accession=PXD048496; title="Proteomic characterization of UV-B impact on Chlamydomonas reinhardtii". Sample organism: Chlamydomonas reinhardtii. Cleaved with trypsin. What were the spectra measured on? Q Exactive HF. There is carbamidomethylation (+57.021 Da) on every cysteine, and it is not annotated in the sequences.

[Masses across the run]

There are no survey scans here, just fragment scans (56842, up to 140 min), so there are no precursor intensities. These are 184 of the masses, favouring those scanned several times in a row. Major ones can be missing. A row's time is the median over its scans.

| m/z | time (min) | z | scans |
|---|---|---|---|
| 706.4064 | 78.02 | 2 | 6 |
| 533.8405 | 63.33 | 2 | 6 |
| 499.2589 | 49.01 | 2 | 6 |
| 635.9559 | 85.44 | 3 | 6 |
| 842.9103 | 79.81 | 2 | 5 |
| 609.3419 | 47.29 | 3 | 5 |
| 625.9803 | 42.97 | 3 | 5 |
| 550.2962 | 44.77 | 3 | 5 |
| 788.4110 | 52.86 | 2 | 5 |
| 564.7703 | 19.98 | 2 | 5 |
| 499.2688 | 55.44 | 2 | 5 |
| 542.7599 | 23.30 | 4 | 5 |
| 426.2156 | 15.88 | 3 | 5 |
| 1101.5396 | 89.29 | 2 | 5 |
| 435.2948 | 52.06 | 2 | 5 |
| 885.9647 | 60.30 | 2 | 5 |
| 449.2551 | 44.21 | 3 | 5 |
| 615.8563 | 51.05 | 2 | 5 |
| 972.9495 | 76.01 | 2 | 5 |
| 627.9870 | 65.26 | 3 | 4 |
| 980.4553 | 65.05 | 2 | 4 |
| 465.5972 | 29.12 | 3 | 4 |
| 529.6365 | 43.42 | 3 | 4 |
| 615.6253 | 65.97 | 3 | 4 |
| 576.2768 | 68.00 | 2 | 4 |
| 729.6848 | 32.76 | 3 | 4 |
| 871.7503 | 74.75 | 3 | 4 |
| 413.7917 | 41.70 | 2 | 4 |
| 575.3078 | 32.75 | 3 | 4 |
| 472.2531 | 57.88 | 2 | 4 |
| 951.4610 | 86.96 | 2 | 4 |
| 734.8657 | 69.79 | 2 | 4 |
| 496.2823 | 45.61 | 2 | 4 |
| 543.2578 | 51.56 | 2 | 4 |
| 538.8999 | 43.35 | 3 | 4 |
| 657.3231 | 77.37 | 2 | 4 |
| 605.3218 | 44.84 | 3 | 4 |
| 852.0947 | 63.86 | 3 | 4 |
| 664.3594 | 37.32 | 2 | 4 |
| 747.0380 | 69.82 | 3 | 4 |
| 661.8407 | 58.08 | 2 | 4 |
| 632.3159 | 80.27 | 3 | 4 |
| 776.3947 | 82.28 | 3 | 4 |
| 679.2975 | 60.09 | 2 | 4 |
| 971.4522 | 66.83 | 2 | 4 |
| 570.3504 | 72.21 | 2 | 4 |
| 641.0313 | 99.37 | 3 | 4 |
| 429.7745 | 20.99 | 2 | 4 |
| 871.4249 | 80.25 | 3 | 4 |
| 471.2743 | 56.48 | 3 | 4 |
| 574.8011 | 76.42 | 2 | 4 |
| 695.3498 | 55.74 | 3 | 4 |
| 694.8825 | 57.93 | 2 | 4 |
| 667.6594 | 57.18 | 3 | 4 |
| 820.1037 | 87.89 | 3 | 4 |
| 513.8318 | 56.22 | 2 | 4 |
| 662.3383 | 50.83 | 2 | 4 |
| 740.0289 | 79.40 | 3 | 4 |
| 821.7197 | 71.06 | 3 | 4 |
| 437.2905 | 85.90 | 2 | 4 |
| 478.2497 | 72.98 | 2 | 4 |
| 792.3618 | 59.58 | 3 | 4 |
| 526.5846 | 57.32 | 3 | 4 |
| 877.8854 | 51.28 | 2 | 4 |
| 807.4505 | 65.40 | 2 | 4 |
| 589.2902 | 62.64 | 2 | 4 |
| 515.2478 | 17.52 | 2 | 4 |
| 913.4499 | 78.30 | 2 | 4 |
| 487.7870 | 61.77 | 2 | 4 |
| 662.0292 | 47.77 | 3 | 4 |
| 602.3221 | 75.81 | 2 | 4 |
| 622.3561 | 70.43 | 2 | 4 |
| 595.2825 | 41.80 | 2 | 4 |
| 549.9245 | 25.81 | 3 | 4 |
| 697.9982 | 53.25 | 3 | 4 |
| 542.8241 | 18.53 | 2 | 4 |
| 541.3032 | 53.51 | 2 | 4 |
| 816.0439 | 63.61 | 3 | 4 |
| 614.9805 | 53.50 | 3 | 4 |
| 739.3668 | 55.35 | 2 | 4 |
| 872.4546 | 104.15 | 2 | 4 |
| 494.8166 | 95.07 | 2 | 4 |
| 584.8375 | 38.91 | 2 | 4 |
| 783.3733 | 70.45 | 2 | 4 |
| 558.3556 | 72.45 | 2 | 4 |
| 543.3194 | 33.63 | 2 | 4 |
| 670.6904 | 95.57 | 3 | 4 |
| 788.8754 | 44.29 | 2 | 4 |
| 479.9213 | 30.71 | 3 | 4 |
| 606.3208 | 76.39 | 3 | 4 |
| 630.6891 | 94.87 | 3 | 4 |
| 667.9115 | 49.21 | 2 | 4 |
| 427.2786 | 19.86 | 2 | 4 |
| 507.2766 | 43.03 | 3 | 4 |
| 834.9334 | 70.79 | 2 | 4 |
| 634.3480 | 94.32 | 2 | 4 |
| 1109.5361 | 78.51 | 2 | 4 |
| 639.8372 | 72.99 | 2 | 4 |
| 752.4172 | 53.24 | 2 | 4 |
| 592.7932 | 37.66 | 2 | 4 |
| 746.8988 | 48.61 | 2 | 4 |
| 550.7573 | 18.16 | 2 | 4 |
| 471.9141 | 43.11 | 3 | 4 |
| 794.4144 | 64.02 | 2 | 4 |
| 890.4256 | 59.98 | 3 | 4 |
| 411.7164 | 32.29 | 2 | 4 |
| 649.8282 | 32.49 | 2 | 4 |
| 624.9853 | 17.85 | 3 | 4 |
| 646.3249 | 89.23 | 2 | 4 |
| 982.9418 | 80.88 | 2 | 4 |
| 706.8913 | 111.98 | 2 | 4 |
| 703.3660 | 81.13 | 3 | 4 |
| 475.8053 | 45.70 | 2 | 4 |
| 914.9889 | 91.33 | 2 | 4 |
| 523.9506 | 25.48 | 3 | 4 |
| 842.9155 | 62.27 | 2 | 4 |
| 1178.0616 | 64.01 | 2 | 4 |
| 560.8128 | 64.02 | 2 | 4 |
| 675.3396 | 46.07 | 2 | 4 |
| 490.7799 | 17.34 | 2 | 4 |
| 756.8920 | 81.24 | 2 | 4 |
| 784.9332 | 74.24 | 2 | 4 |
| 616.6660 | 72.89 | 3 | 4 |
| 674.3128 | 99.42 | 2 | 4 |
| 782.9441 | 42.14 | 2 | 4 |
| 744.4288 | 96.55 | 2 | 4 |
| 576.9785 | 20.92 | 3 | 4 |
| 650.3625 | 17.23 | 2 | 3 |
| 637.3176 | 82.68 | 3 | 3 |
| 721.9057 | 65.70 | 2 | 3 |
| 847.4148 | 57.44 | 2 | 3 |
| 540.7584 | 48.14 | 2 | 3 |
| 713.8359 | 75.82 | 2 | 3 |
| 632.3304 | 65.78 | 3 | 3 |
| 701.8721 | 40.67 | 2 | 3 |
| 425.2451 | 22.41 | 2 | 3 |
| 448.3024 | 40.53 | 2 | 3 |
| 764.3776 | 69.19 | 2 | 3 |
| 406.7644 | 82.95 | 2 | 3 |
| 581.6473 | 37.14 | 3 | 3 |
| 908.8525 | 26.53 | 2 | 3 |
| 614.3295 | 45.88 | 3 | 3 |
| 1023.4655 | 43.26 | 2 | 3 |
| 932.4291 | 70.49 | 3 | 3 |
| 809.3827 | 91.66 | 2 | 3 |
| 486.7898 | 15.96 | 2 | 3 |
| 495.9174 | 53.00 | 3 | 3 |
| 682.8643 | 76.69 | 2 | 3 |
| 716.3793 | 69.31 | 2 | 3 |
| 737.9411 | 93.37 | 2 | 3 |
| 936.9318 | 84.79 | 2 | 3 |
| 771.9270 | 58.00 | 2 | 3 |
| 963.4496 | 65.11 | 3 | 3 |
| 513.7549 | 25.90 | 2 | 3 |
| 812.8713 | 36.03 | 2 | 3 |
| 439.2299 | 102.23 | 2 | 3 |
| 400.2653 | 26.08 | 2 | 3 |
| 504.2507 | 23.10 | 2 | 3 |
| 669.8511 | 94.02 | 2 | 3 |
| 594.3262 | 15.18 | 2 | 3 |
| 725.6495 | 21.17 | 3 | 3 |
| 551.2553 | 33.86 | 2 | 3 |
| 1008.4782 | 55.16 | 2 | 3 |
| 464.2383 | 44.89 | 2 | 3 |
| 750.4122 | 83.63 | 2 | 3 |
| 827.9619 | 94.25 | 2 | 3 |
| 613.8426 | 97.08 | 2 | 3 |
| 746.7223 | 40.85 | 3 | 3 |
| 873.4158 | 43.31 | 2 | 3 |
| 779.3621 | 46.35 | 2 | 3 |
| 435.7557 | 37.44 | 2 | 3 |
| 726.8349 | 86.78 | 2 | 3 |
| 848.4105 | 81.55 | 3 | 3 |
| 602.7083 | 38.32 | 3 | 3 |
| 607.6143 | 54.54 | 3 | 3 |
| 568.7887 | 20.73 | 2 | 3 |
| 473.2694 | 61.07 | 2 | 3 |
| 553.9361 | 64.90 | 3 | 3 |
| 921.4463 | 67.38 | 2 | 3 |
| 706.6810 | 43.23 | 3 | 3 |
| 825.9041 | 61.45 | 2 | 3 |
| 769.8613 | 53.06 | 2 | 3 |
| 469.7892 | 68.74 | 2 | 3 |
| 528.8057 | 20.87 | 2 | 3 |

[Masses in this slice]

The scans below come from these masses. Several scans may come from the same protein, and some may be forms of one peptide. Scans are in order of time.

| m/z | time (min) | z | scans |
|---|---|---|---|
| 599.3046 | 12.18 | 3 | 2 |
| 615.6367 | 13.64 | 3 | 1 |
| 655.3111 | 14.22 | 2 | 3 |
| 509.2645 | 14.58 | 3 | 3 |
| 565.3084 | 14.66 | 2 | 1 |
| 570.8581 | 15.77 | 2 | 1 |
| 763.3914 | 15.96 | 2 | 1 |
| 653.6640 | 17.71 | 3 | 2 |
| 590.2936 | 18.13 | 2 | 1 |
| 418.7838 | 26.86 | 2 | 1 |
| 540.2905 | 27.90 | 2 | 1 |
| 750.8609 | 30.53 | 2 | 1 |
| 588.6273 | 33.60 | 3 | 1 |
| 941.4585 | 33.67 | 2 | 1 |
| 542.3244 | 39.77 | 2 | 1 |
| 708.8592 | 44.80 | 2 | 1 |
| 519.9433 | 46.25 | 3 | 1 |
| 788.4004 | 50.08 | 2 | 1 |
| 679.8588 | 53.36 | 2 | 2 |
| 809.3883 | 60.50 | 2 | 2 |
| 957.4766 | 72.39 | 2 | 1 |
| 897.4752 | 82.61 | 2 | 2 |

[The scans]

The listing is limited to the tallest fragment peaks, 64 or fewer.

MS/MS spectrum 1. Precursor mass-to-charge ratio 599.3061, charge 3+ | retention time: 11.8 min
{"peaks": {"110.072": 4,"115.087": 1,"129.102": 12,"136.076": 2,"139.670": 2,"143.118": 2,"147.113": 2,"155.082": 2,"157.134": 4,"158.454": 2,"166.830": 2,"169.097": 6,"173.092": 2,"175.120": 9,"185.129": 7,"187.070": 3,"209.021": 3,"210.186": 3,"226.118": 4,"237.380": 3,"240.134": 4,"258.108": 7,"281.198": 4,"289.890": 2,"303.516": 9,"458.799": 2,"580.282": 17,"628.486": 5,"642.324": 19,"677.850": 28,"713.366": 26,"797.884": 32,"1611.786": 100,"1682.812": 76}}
Fragment matches:
ion	m/z
y15	1611.786
y16	1682.812
y15-17^2	797.884
y12^2	677.850
y13^2	713.366
y11^2	642.324
y1	175.120
AGE internal	258.108
b2	185.129
a2	157.134
Imm-H	110.072
GE internal	187.070
AT internal	173.092
AT-18 internal	155.082
Match: LAGEAATHTANIAERDR
Conf.: probable, 90%
Protein: DNA repair protein RAD50 (CHLRE_03g192550v5, A0A2K3DYE8)

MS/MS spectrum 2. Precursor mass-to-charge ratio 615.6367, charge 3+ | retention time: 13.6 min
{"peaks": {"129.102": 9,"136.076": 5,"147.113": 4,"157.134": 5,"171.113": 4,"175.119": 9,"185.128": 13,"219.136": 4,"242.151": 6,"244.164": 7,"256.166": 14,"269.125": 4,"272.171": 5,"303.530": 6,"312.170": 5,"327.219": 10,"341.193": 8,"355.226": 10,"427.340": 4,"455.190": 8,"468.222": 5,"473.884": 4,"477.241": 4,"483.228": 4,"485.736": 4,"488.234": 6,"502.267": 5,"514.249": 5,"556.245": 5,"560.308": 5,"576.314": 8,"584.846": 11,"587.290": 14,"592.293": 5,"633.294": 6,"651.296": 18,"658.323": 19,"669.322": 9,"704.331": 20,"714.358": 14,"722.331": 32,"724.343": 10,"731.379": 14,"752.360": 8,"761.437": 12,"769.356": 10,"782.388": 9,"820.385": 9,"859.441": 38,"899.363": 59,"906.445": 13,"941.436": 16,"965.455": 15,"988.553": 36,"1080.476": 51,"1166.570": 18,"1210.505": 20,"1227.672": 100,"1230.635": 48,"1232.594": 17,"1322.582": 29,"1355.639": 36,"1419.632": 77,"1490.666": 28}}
Fragment matches:
ion	m/z
y15	1419.632
y10	1080.476
y15-64	1355.639
y6	722.331
y14	1322.582
y16	1490.666
y5	651.296
y9	965.455
b3	256.166
b2	185.128
y1-18	129.102
PGGGAD internal	455.190
y3	341.193
y4	488.234
AAV internal	242.151
a2	157.134
Imm-Y	136.076
PGGG internal	269.125
y1	147.113
y9^2	483.228
Match: LAAVAPGGGADGSVAYM[Oxidation]HGK
Conf.: secure, 99%
Protein: Pyruvate kinase (CHLRE_03g144847v5, A0A2K3DV78)

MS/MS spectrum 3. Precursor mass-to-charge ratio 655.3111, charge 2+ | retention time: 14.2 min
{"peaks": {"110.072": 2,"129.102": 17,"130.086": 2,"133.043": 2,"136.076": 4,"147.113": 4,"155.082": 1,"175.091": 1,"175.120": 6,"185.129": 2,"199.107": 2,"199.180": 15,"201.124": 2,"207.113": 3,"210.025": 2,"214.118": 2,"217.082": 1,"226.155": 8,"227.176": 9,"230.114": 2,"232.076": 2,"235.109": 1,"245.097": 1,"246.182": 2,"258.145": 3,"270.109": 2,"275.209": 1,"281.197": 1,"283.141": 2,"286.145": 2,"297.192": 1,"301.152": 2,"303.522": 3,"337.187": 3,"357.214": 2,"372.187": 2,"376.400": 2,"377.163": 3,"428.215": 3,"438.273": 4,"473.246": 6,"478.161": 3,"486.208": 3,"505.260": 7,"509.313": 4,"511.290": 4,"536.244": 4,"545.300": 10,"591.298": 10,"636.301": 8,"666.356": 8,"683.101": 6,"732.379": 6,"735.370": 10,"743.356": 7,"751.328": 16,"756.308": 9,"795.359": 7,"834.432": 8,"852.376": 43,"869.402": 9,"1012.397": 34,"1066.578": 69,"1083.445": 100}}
Fragment matches:
ion	m/z
y9	1083.445
y7	852.376
y8	1012.397
y1-18	129.102
y6	751.328
a2	199.180
y5	591.298
b2	227.176
y1	147.113
TCTD internal	478.161
y1-17	130.086
y3-18	357.214
LA internal	185.129
AC internal	232.076
y2	246.182
Imm-C(cam)	133.043
TD internal	217.082
Match: LLACTCTDEVK
Conf.: secure, 99%
Protein: U3 small nucleolar RNA-associated protein 13 C-terminal domain-containing protein (CHLRE_07g344050v5, A0A2K3DKU8)

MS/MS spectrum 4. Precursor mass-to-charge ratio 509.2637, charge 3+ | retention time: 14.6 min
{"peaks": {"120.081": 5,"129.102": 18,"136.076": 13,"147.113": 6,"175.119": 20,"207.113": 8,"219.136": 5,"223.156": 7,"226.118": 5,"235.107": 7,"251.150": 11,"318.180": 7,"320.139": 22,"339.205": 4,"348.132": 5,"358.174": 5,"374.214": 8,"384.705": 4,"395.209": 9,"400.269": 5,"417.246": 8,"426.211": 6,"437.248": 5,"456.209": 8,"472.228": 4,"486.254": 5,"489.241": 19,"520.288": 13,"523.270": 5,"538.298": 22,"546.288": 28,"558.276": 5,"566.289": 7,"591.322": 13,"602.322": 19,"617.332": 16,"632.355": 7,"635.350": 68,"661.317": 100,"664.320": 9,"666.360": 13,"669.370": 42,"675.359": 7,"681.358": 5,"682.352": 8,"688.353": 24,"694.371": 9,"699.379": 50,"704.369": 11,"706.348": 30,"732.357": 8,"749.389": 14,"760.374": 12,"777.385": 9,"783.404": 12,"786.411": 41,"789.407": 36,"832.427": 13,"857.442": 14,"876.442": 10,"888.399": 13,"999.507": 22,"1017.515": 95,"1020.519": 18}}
Fragment matches:
ion	m/z
y5	635.350
b7	706.348
y4	538.298
y1	175.119
y5-18	617.332
y6	749.389
b6	591.322
b5	520.288
Imm-Y	136.076
b2	251.150
b8	777.385
y6-17	732.357
PTAAD internal	456.209
y5^2	318.180
a2	223.156
y3	437.248
Match: HLPTAADANPTVYR
Conf.: secure, 99%
Protein: 60S ribosomal protein L18a (CHLRE_01g047750v5, A8HN50)

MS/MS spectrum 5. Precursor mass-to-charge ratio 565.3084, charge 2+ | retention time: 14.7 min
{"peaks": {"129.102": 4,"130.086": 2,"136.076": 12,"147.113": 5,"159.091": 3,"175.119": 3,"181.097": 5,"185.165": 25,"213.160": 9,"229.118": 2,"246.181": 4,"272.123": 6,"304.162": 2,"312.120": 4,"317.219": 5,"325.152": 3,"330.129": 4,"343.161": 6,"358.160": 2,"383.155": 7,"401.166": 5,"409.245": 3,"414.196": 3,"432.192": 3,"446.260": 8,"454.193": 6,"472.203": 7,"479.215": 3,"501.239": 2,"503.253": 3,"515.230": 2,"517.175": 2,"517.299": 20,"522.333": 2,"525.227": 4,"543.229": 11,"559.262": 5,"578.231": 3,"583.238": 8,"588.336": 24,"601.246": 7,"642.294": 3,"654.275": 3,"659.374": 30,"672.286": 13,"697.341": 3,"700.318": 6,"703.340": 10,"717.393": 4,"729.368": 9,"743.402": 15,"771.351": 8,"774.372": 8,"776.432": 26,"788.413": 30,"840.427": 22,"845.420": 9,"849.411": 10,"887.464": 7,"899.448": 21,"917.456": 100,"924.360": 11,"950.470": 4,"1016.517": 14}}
Fragment matches:
ion	m/z
y9	917.456
y7	659.374
y8	788.413
a2	185.165
y6	588.336
y9-18	899.448
y5	517.299
y10	1016.517
b2	213.160
y4	446.260
EAAA internal	343.161
EAA internal	272.123
y1	147.113
y3	317.219
EEAA internal	401.166
y2	246.181
EEA-18 internal	312.120
EEA internal	330.129
y1-18	129.102
VEE internal	358.160
y1-17	130.086
VE internal	229.118
Match: LVEEAAAEAVK
Conf.: secure, 99%
Protein: 6-phosphogluconolactonase (CHLRE_01g034400v5, A0A2K3E6Y0)

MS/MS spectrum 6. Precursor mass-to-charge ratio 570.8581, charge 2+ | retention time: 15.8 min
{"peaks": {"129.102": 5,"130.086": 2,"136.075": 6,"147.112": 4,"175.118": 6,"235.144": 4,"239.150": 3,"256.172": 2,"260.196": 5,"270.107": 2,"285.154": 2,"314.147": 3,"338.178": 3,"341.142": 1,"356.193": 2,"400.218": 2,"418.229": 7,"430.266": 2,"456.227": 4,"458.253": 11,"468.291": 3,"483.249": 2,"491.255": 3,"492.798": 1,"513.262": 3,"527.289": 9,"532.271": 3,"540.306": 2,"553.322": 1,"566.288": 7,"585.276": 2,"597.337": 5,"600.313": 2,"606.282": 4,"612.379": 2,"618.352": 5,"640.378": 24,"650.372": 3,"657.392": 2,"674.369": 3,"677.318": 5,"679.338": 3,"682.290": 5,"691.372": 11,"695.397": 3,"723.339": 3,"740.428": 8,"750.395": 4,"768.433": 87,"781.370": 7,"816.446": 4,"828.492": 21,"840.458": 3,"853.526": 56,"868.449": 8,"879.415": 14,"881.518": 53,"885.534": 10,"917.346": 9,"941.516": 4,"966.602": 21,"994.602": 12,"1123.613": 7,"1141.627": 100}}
Fragment matches:
ion	m/z
b7	768.433
a8	853.526
b8	881.518
b6	640.378
a9	966.602
b9	994.602
y8	885.534
b5	527.289
y1-18	129.102
y2	260.196
y1	147.112
PSSIQ internal	513.262
b2-17	239.150
y1-17	130.086
a6	612.379
Match: VRPSSIQIIK
Conf.: secure, 99%
Protein: 60S ribosomal protein L18a (CHLRE_01g047750v5, A8HN50)

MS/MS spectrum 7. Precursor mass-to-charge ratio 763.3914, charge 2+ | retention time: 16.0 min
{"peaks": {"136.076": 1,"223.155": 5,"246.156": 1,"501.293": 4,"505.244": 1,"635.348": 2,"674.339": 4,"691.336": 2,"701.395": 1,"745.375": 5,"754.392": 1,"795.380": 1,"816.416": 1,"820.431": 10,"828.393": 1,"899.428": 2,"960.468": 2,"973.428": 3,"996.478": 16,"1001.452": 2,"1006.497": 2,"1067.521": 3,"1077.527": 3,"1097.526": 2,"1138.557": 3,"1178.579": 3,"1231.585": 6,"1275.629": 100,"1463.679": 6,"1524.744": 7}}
Fragment matches:
ion	m/z
y12	1275.629
y7	820.431
a2	223.155
y10	1077.527
y11	1178.579
y9	1006.497
y5	635.348
p-18^2	754.392
Imm-Y	136.076
Match: HLPTAADANPTVYR
Conf.: probable, 90%
Protein: 60S ribosomal protein L18a (CHLRE_01g047750v5, A8HN50)

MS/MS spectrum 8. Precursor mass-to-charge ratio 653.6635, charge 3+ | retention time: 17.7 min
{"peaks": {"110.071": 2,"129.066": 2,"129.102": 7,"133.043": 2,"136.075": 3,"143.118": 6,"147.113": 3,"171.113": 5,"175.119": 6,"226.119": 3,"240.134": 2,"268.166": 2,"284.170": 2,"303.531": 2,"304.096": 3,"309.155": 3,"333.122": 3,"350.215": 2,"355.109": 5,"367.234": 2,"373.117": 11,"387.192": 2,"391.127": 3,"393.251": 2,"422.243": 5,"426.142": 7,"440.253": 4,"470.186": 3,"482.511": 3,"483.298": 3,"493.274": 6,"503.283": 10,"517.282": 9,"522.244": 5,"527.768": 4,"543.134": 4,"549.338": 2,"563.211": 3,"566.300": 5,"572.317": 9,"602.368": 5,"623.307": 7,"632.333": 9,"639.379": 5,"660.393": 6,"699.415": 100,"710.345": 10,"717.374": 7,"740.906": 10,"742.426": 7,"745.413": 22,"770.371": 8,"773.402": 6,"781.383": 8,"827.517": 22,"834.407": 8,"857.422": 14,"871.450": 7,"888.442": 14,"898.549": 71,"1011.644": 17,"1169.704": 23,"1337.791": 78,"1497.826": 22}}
Fragment matches:
ion	m/z
y7	699.415
y14	1337.791
y9	898.549
y12	1169.704
y15	1497.826
y8	827.517
y10	1011.644
b17^2	857.422
b3-18	373.117
y15-17^2	740.906
y1	175.119
y14-18^2	660.393
y6	602.368
PAGTI internal	440.253
b3	391.127
CTA internal	333.122
PAG internal	226.119
PAA internal	240.134
AG internal	129.066
Imm-C(cam)	133.043
y7^2	350.215
Match: ECTACPAGTIAKPAALTAR
Conf.: secure, 99%
Protein: Tyrosine-protein kinase ephrin type A/B receptor-like domain-containing protein (CHLRE_16g650600v5, A8J9H7)

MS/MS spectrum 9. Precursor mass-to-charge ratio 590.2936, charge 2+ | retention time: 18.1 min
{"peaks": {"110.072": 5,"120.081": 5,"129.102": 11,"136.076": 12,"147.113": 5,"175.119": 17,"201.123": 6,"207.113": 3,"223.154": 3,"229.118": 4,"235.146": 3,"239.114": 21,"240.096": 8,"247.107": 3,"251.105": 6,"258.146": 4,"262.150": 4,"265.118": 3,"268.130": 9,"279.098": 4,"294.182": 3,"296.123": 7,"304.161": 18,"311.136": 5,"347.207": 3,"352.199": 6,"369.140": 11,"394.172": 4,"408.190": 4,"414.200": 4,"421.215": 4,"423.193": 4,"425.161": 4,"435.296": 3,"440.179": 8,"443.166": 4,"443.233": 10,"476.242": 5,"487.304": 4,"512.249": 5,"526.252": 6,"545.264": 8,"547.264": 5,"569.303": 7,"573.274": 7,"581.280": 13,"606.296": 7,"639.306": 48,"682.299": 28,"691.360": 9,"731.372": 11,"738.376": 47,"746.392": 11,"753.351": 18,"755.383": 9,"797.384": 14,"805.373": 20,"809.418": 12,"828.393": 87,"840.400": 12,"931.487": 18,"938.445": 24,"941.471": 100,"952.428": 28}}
Fragment matches:
ion	m/z
y7	941.471
y6	828.393
b2	239.114
y2	304.161
y1	175.119
Imm-Y	136.076
b3	352.199
Imm-F	120.081
Imm-H	110.072
Match: THIFYVDER
Conf.: probable, 95%
Protein: 6-phosphogluconolactonase (CHLRE_01g034400v5, A0A2K3E6Y0)

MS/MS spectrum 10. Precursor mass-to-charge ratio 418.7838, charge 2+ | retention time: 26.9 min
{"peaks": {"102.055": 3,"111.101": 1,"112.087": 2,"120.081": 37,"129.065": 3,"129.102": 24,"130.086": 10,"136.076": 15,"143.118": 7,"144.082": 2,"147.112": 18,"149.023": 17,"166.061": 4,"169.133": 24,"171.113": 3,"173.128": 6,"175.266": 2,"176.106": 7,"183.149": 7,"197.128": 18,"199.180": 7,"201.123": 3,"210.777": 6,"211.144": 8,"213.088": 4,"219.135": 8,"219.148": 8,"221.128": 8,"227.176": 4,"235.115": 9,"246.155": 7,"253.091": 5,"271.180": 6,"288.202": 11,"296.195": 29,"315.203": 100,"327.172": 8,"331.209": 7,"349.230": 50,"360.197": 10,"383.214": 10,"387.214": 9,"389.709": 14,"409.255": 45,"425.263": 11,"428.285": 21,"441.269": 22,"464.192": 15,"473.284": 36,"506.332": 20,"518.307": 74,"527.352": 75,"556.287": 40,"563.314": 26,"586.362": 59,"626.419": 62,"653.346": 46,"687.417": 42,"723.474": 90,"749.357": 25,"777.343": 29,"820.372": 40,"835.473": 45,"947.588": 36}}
Fragment matches:
ion	m/z
y3	315.203
y7	723.474
y5	527.352
y6	626.419
PVV internal	296.195
y1-18	129.102
y4	428.285
PVVLP internal	506.332
y1	147.112
y1-17	130.086
b2	211.144
a2	183.149
y2-17	201.123
Match: LPVVLPAK
Conf.: secure, 99%
Protein: CBM20 domain-containing protein (CHLRE_09g394547v5, A0A2K3DEF9)

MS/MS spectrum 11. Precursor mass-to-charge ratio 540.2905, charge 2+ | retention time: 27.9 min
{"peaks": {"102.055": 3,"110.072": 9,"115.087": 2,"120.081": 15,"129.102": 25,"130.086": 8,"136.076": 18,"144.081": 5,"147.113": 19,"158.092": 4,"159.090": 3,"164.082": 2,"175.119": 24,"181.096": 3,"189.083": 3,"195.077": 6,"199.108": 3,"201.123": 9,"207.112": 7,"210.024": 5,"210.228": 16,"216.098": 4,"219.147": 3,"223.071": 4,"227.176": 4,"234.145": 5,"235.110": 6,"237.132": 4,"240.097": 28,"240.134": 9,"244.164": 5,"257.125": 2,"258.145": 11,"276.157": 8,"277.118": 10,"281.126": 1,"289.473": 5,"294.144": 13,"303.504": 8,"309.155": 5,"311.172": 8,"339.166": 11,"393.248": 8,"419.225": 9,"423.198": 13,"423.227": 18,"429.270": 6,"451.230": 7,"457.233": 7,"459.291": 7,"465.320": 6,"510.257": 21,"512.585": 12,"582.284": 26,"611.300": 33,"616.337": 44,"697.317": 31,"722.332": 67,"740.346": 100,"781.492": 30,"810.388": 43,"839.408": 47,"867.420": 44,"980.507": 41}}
Fragment matches:
ion	m/z
y9	980.507
y6	697.317
y5	582.284
a2	129.102
y1	147.113
Imm-Y	136.076
y4	419.225
y1-17	130.086
y2	234.145
Match: VGLLDYGQSK
Conf.: secure, 99%
Protein: LysM domain-containing protein (CHLRE_06g307100v5, A0A2K3DRF4)

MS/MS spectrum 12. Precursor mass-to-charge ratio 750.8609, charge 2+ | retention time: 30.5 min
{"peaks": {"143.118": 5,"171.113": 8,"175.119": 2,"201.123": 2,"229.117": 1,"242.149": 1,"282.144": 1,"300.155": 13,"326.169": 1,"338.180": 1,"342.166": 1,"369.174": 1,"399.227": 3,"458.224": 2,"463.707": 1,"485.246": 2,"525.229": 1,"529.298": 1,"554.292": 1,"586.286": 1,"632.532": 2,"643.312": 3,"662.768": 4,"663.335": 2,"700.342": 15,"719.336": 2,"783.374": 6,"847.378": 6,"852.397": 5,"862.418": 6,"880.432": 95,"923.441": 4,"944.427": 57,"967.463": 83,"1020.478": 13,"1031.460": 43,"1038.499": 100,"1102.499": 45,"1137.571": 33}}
Fragment matches:
ion	m/z
y10-64	1038.499
y8-64	880.432
y9-64	967.463
y8	944.427
y10	1102.499
y9	1031.460
y11-64	1137.571
y6	700.342
b3	300.155
b2	171.113
y7	847.378
b8-18	783.374
a2	143.118
y5	643.312
b4	399.227
y3	485.246
y1	175.119
b3-18	282.144
y2	338.180
y8-18^2	463.707
Match: GIEVASPM[Oxidation]GGTFYR
Conf.: secure, 99%
Protein: Biotin carboxyl carrier protein of acetyl-CoA carboxylase (CHLRE_17g715250v5, A8JDA7)

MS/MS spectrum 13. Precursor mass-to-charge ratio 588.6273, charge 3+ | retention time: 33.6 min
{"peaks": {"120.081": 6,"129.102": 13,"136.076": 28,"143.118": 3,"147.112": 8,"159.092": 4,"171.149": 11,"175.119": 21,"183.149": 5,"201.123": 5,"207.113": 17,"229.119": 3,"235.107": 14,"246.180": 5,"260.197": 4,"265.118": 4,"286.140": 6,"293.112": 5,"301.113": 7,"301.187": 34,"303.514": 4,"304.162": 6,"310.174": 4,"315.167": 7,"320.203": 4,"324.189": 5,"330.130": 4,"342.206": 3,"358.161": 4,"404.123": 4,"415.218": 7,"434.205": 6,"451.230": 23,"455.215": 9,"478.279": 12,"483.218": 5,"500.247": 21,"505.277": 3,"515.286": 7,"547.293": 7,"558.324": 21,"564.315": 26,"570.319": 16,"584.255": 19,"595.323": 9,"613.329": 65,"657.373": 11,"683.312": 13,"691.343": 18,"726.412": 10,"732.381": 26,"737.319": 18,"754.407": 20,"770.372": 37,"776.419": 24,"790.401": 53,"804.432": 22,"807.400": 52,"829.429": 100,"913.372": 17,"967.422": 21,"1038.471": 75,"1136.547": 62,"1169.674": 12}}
Fragment matches:
ion	m/z
y8	1038.471
b6	613.329
y6	807.400
y4	564.315
y3	451.230
y7	967.422
b5	500.247
y1	175.119
b7	726.412
b6-18	595.323
b3	315.167
y4-17	547.293
N[Deamidated]GQ internal	301.113
Imm-F	120.081
y2	304.162
y3-17	434.205
b5-17	483.218
CNE internal	404.123
Match: KAN[Deamidated]GQIIACNEIFER
Conf.: probable, 85%
Protein: 60S ribosomal protein L18a (CHLRE_01g047750v5, A8HN50)

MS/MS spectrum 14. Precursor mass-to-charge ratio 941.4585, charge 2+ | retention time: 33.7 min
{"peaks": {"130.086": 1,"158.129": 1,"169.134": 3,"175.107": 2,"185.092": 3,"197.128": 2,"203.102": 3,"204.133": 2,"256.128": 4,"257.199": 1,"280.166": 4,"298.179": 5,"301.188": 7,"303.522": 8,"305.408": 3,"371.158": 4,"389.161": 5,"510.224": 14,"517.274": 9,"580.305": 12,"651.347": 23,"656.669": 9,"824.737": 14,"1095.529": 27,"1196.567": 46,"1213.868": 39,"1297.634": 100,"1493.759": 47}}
Fragment matches:
ion	m/z
y13	1297.634
y15	1493.759
y12	1196.567
y11	1095.529
y7	651.347
y6	580.305
b4	389.161
b4-18	371.158
b3-18	256.128
b2	203.102
PV-28 internal	169.134
b2-18	185.092
PV internal	197.128
a2	175.107
y1-17	130.086
Match: TTADPVTTDDTIAFSAGAK
Conf.: probable, 90%
Protein: Tyrosine-protein kinase ephrin type A/B receptor-like domain-containing protein (CHLRE_16g650600v5, A8J9H7)

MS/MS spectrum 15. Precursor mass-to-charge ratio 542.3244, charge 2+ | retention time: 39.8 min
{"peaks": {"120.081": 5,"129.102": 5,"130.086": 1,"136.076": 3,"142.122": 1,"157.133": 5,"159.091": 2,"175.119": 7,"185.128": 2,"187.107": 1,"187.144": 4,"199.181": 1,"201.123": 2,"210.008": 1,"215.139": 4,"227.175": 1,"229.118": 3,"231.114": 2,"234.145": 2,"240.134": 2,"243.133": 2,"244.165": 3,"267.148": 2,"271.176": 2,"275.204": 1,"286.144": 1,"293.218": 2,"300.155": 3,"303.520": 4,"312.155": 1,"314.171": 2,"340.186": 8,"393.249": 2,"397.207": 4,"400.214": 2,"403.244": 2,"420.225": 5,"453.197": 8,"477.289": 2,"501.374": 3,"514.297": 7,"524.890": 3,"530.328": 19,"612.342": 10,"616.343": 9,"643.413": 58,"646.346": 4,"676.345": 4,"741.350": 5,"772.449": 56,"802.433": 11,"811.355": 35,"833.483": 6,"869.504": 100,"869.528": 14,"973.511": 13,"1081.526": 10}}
Fragment matches:
ion	m/z
y7	869.504
y5	643.413
y6	772.449
y4	530.328
PEL internal	340.186
y1	175.119
a2	187.144
b2	215.139
EL internal	243.133
y3-17	400.214
LI-28 internal	199.181
LI internal	227.175
Match: ITPELIIER
Conf.: secure, 99%
Protein: Pyruvate kinase (CHLRE_03g144847v5, A0A2K3DV78)

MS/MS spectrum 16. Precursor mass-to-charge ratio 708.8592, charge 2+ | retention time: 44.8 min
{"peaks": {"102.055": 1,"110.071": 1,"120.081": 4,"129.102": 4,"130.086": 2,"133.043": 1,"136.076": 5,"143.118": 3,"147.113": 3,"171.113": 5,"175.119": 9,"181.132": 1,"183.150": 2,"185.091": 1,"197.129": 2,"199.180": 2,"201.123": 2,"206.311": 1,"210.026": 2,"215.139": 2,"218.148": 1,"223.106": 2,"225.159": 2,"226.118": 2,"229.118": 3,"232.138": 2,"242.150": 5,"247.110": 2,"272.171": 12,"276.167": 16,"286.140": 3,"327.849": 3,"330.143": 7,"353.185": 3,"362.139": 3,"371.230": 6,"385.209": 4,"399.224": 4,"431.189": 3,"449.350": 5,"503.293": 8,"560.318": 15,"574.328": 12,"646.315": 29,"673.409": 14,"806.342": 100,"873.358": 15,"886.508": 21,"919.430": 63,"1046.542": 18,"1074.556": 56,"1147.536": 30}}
Fragment matches:
ion	m/z
y7	806.342
y8	919.430
y10	1147.536
y6	646.315
y2	276.167
y1	175.119
GL internal	171.113
GLDL internal	399.224
b4	385.209
a2	129.102
GLD internal	286.140
GL-28 internal	143.118
LD internal	229.118
LD-28 internal	201.123
Imm-C(cam)	133.043
Match: VGLDLICGPTDTR
Conf.: secure, 99%
Protein: Pyruvate kinase (CHLRE_03g144847v5, A0A2K3DV78)

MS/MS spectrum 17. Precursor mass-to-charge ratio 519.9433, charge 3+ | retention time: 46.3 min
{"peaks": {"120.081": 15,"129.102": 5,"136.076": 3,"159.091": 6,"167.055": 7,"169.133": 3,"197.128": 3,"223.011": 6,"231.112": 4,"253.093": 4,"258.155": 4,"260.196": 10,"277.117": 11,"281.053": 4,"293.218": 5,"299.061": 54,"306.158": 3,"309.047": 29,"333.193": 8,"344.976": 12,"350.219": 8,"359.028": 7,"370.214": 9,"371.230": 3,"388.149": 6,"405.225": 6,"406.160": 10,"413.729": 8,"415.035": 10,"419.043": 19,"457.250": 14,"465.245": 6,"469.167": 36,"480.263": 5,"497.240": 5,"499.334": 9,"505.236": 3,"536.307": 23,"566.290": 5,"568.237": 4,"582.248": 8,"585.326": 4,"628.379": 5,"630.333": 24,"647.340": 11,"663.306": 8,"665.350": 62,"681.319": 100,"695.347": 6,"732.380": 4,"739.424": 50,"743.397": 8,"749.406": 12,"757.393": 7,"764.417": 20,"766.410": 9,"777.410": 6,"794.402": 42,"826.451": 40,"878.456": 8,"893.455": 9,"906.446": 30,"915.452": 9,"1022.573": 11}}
Fragment matches:
ion	m/z
b6	681.319
y5	665.350
b7	794.402
HDTD internal	469.167
y4	536.307
y6	764.417
Imm-F	120.081
y5-18	647.340
EFE internal	406.160
y2	260.196
a7	766.410
b3	350.219
b6-18	663.306
EFE-18 internal	388.149
b4	465.245
y1-18	129.102
b5	566.290
y3-18	371.230
Match: LVHDTDIVEFELK
Conf.: secure, 99%
Protein: Biotin carboxyl carrier protein of acetyl-CoA carboxylase (CHLRE_17g715250v5, A8JDA7)
Looks chimeric with: TRFPQFEFPVSPGKPGQR, 4+, precursor 519.53. Ions: b2 258.155, b3 405.225, y4 457.250, b5 630.333, y7 739.424, y8 826.451, b7 906.446, y10 1022.573

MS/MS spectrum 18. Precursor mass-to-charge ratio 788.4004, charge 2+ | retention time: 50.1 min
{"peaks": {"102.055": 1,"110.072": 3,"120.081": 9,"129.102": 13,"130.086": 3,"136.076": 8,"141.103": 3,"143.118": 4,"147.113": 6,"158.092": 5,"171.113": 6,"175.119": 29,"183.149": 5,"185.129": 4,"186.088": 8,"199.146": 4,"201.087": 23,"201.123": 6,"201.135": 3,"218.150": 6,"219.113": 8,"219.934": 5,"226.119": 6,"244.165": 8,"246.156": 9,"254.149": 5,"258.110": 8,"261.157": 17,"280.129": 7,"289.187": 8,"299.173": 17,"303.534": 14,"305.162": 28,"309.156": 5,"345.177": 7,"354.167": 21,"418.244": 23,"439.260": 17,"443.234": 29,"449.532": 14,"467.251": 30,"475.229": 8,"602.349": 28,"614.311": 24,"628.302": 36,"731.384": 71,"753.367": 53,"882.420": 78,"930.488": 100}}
Fragment matches:
ion	m/z
y9	930.488
b6-18	628.302
y6	602.349
b2	201.087
LGQ internal	299.173
y1-18	129.102
Imm-F	120.081
y3	289.187
QFAQ internal	475.229
y2-17	201.123
y1	147.113
y2	218.150
y1-17	130.086
Imm-E	102.055
Match: AELGQFAQEAELAAK
Conf.: favoured, 80%
Protein: CBM20 domain-containing protein (CHLRE_09g394547v5, A0A2K3DEF9), if the peptide is right

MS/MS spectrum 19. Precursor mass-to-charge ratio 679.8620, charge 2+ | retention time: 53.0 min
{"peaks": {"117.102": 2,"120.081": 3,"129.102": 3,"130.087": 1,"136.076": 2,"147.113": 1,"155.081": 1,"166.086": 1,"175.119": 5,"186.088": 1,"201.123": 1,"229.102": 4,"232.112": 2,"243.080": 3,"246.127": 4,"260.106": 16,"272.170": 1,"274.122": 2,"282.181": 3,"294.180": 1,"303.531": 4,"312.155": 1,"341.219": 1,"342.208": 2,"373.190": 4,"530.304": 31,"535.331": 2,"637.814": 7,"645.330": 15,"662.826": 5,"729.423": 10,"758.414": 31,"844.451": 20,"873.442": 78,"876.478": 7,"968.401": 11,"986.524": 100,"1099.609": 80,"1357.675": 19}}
Fragment matches:
ion	m/z
y9	986.524
y10	1099.609
y8	873.442
y5	530.304
y7	758.414
b2	260.106
y6	645.330
y1	175.119
b3	373.190
CI-28 internal	246.127
a2	232.112
CI internal	274.122
QG internal	186.088
Match: VCILDIDVQGAR
Conf.: probable, 90%
Protein: Guanylate kinase 1 (CHLRE_09g394102v5, A0A2K3DEF1)

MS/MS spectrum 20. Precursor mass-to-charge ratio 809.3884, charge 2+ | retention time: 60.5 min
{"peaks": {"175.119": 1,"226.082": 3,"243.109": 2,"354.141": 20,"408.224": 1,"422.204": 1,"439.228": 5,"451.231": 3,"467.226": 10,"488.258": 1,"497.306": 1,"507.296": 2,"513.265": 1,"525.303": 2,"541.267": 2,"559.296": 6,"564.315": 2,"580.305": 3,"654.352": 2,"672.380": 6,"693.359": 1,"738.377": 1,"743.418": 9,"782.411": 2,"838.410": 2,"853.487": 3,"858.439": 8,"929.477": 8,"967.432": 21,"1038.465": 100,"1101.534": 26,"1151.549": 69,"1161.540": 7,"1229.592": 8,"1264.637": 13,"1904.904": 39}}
Against scan 13, the neutral mass is about 146.10 Da lighter. Shared peaks include that scan's y1, y3, y4, y7 and y8. Moved by the same mass: that scan's b5 to 354.141 (b4 here), b6 to 467.226 (b5 here), b7 to 580.305 (b6 here).
Fragment matches:
ion	m/z
y8	1038.465
y9	1151.549
y7	967.432
b4	354.141
y10	1264.637
b5	467.226
a5	439.228
b6	580.305
y3	451.231
b3-17	226.082
b3	243.109
y4	564.315
y1	175.119
y5	693.359
Match: ANGQ[Ammonia-loss]IIACNEIFER
Conf.: uncertain, 55%
Close rivals: AN[Ammonia-loss]GQIIACNEIFER (outside chance, 20%)
The fragments leave the site open.
Protein: 60S ribosomal protein L18a (CHLRE_01g047750v5, A8HN50), if the peptide is right

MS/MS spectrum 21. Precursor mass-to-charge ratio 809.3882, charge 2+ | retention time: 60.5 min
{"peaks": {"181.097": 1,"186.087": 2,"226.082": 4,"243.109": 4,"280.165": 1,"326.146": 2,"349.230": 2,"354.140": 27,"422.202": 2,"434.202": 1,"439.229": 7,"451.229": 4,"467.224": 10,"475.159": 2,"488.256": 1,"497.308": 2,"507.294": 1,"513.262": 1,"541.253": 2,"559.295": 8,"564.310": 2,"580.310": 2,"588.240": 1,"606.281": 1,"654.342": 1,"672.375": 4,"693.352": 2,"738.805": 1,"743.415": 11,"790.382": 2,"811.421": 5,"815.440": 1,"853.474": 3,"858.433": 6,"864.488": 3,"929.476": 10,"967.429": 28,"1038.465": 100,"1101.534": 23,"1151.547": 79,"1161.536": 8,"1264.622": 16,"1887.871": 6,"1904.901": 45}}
Against scan 13, the neutral mass is about 146.10 Da lighter. Shared peaks include that scan's y3, y4, y7 and y8. Shifted by that mass: scan 13's b5 to 354.140 (b4 here), b6 to 467.224 (b5 here), b7 to 580.310 (b6 here).
Fragment matches:
ion	m/z
y8	1038.465
y9	1151.547
y7	967.429
b4	354.140
y10	1264.622
b5	467.224
a5	439.229
y3	451.229
b3-17	226.082
b3	243.109
y4	564.310
y5	693.352
b6	580.310
ACNE internal	475.159
a4	326.146
b2	186.087
y3-17	434.202
Match: ANGQ[Ammonia-loss]IIACNEIFER
Conf.: favoured, 70%
Protein: 60S ribosomal protein L18a (CHLRE_01g047750v5, A8HN50), if the peptide is right

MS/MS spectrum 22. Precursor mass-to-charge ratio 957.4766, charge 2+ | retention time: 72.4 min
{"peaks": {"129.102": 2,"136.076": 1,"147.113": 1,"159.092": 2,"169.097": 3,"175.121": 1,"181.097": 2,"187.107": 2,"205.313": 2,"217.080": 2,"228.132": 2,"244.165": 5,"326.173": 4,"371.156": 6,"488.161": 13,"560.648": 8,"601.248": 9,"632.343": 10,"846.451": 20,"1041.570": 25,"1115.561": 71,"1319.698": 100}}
Fragment matches:
ion	m/z
y13	1319.698
y6	632.343
y2	244.165
b2-18	169.097
y1-18	129.102
b2	187.107
Imm-Y	136.076
y1	147.113
Match: VSCTFPTLYAAAGPFSPK
Conf.: probable, 90%
Protein: Tyrosine-protein kinase ephrin type A/B receptor-like domain-containing protein (CHLRE_16g650600v5, A8J9H7)

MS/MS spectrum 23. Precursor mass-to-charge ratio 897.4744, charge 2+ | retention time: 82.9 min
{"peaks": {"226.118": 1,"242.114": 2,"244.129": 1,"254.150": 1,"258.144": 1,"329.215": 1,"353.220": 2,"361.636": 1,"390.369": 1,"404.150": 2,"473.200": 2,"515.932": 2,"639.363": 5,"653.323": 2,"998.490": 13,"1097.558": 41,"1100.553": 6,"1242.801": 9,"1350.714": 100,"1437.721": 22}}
Fragment matches:
ion	m/z
y12	1350.714
y9	1097.558
y13	1437.721
y8	998.490
y5	639.363
PGVV internal	353.220
SPG internal	242.114
b3-18	226.118
PGV internal	254.150
b3	244.129
SGI internal	258.144
Match: VSGISPGVVETEFFAVR
Conf.: probable, 90%
Protein: Guanylate kinase 1 (CHLRE_09g394102v5, A0A2K3DEF1)

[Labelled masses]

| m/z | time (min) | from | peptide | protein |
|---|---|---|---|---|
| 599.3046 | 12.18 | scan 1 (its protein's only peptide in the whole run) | LAGEAATHTANIAERDR | DNA repair protein RAD50 (A0A2K3DYE8) (rests on one peptide) |
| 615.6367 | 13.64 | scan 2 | LAAVAPGGGADGSVAYM[Oxidation]HGK | Pyruvate kinase (A0A2K3DV78) |
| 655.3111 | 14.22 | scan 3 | LLACTCTDEVK | U3 small nucleolar RNA-associated protein 13 C-terminal domain-containing protein (A0A2K3DKU8) |
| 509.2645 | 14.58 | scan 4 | HLPTAADANPTVYR | 60S ribosomal protein L18a (A8HN50) |
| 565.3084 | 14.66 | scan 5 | LVEEAAAEAVK | 6-phosphogluconolactonase (A0A2K3E6Y0) |
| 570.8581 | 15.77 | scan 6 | VRPSSIQIIK | 60S ribosomal protein L18a (A8HN50) |
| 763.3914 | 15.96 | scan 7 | HLPTAADANPTVYR | 60S ribosomal protein L18a (A8HN50) |
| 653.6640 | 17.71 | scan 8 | ECTACPAGTIAKPAALTAR | Tyrosine-protein kinase ephrin type A/B receptor-like domain-containing protein (A8J9H7) |
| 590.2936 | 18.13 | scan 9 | THIFYVDER | 6-phosphogluconolactonase (A0A2K3E6Y0) |
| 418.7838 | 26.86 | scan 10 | LPVVLPAK | CBM20 domain-containing protein (A0A2K3DEF9) |
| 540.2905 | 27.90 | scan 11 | VGLLDYGQSK | LysM domain-containing protein (A0A2K3DRF4) |
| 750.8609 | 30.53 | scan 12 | GIEVASPM[Oxidation]GGTFYR | Biotin carboxyl carrier protein of acetyl-CoA carboxylase (A8JDA7) |
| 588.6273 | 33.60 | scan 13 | KAN[Deamidated]GQIIACNEIFER | 60S ribosomal protein L18a (A8HN50) |
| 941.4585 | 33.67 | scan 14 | TTADPVTTDDTIAFSAGAK | Tyrosine-protein kinase ephrin type A/B receptor-like domain-containing protein (A8J9H7) |
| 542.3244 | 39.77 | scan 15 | ITPELIIER | Pyruvate kinase (A0A2K3DV78) |
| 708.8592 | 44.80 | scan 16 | VGLDLICGPTDTR | Pyruvate kinase (A0A2K3DV78) |
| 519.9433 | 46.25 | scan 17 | LVHDTDIVEFELK | Biotin carboxyl carrier protein of acetyl-CoA carboxylase (A8JDA7) |
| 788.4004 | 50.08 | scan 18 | AELGQFAQEAELAAK (uncertain) | CBM20 domain-containing protein (A0A2K3DEF9), if the peptide is right |
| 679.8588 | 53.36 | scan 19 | VCILDIDVQGAR | Guanylate kinase 1 (A0A2K3DEF1) |
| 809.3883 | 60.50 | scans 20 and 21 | ANGQ[Ammonia-loss]IIACNEIFER (uncertain) | 60S ribosomal protein L18a (A8HN50), if the peptide is right |
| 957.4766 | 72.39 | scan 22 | VSCTFPTLYAAAGPFSPK | Tyrosine-protein kinase ephrin type A/B receptor-like domain-containing protein (A8J9H7) |
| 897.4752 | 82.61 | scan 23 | VSGISPGVVETEFFAVR | Guanylate kinase 1 (A0A2K3DEF1) |

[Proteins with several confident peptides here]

- Scans 2, 15 and 16: 3 peptides of Pyruvate kinase (CHLRE_03g144847v5, A0A2K3DV78). These scans cover residues 727-735, 892-911 and 1286-1298 of its 2523 residues.
- Scans 4, 6, 7 and 13: 3 peptides of 60S ribosomal protein L18a (CHLRE_01g047750v5, A8HN50). These scans cover residues 18-31, 58-72 and 121-130 of its 182 residues. Scans 20 and 21 may belong here too.
- Scans 5 and 9: 2 peptides of 6-phosphogluconolactonase (CHLRE_01g034400v5, A0A2K3E6Y0). These scans cover residues 129-139 and 171-179 of its 370 residues.
- Scans 8, 14 and 22: 3 peptides of Tyrosine-protein kinase ephrin type A/B receptor-like domain-containing protein (CHLRE_16g650600v5, A8J9H7). These scans cover residues 392-410, 1108-1125 and 1243-1261 of its 1987 residues.
- Scans 12 and 17: 2 peptides of Biotin carboxyl carrier protein of acetyl-CoA carboxylase (CHLRE_17g715250v5, A8JDA7). These scans cover residues 68-80 and 151-164 of its 228 residues.
- Scans 19 and 23: 2 peptides of Guanylate kinase 1 (CHLRE_09g394102v5, A0A2K3DEF1). These scans cover residues 137-148 and 525-541 of its 592 residues.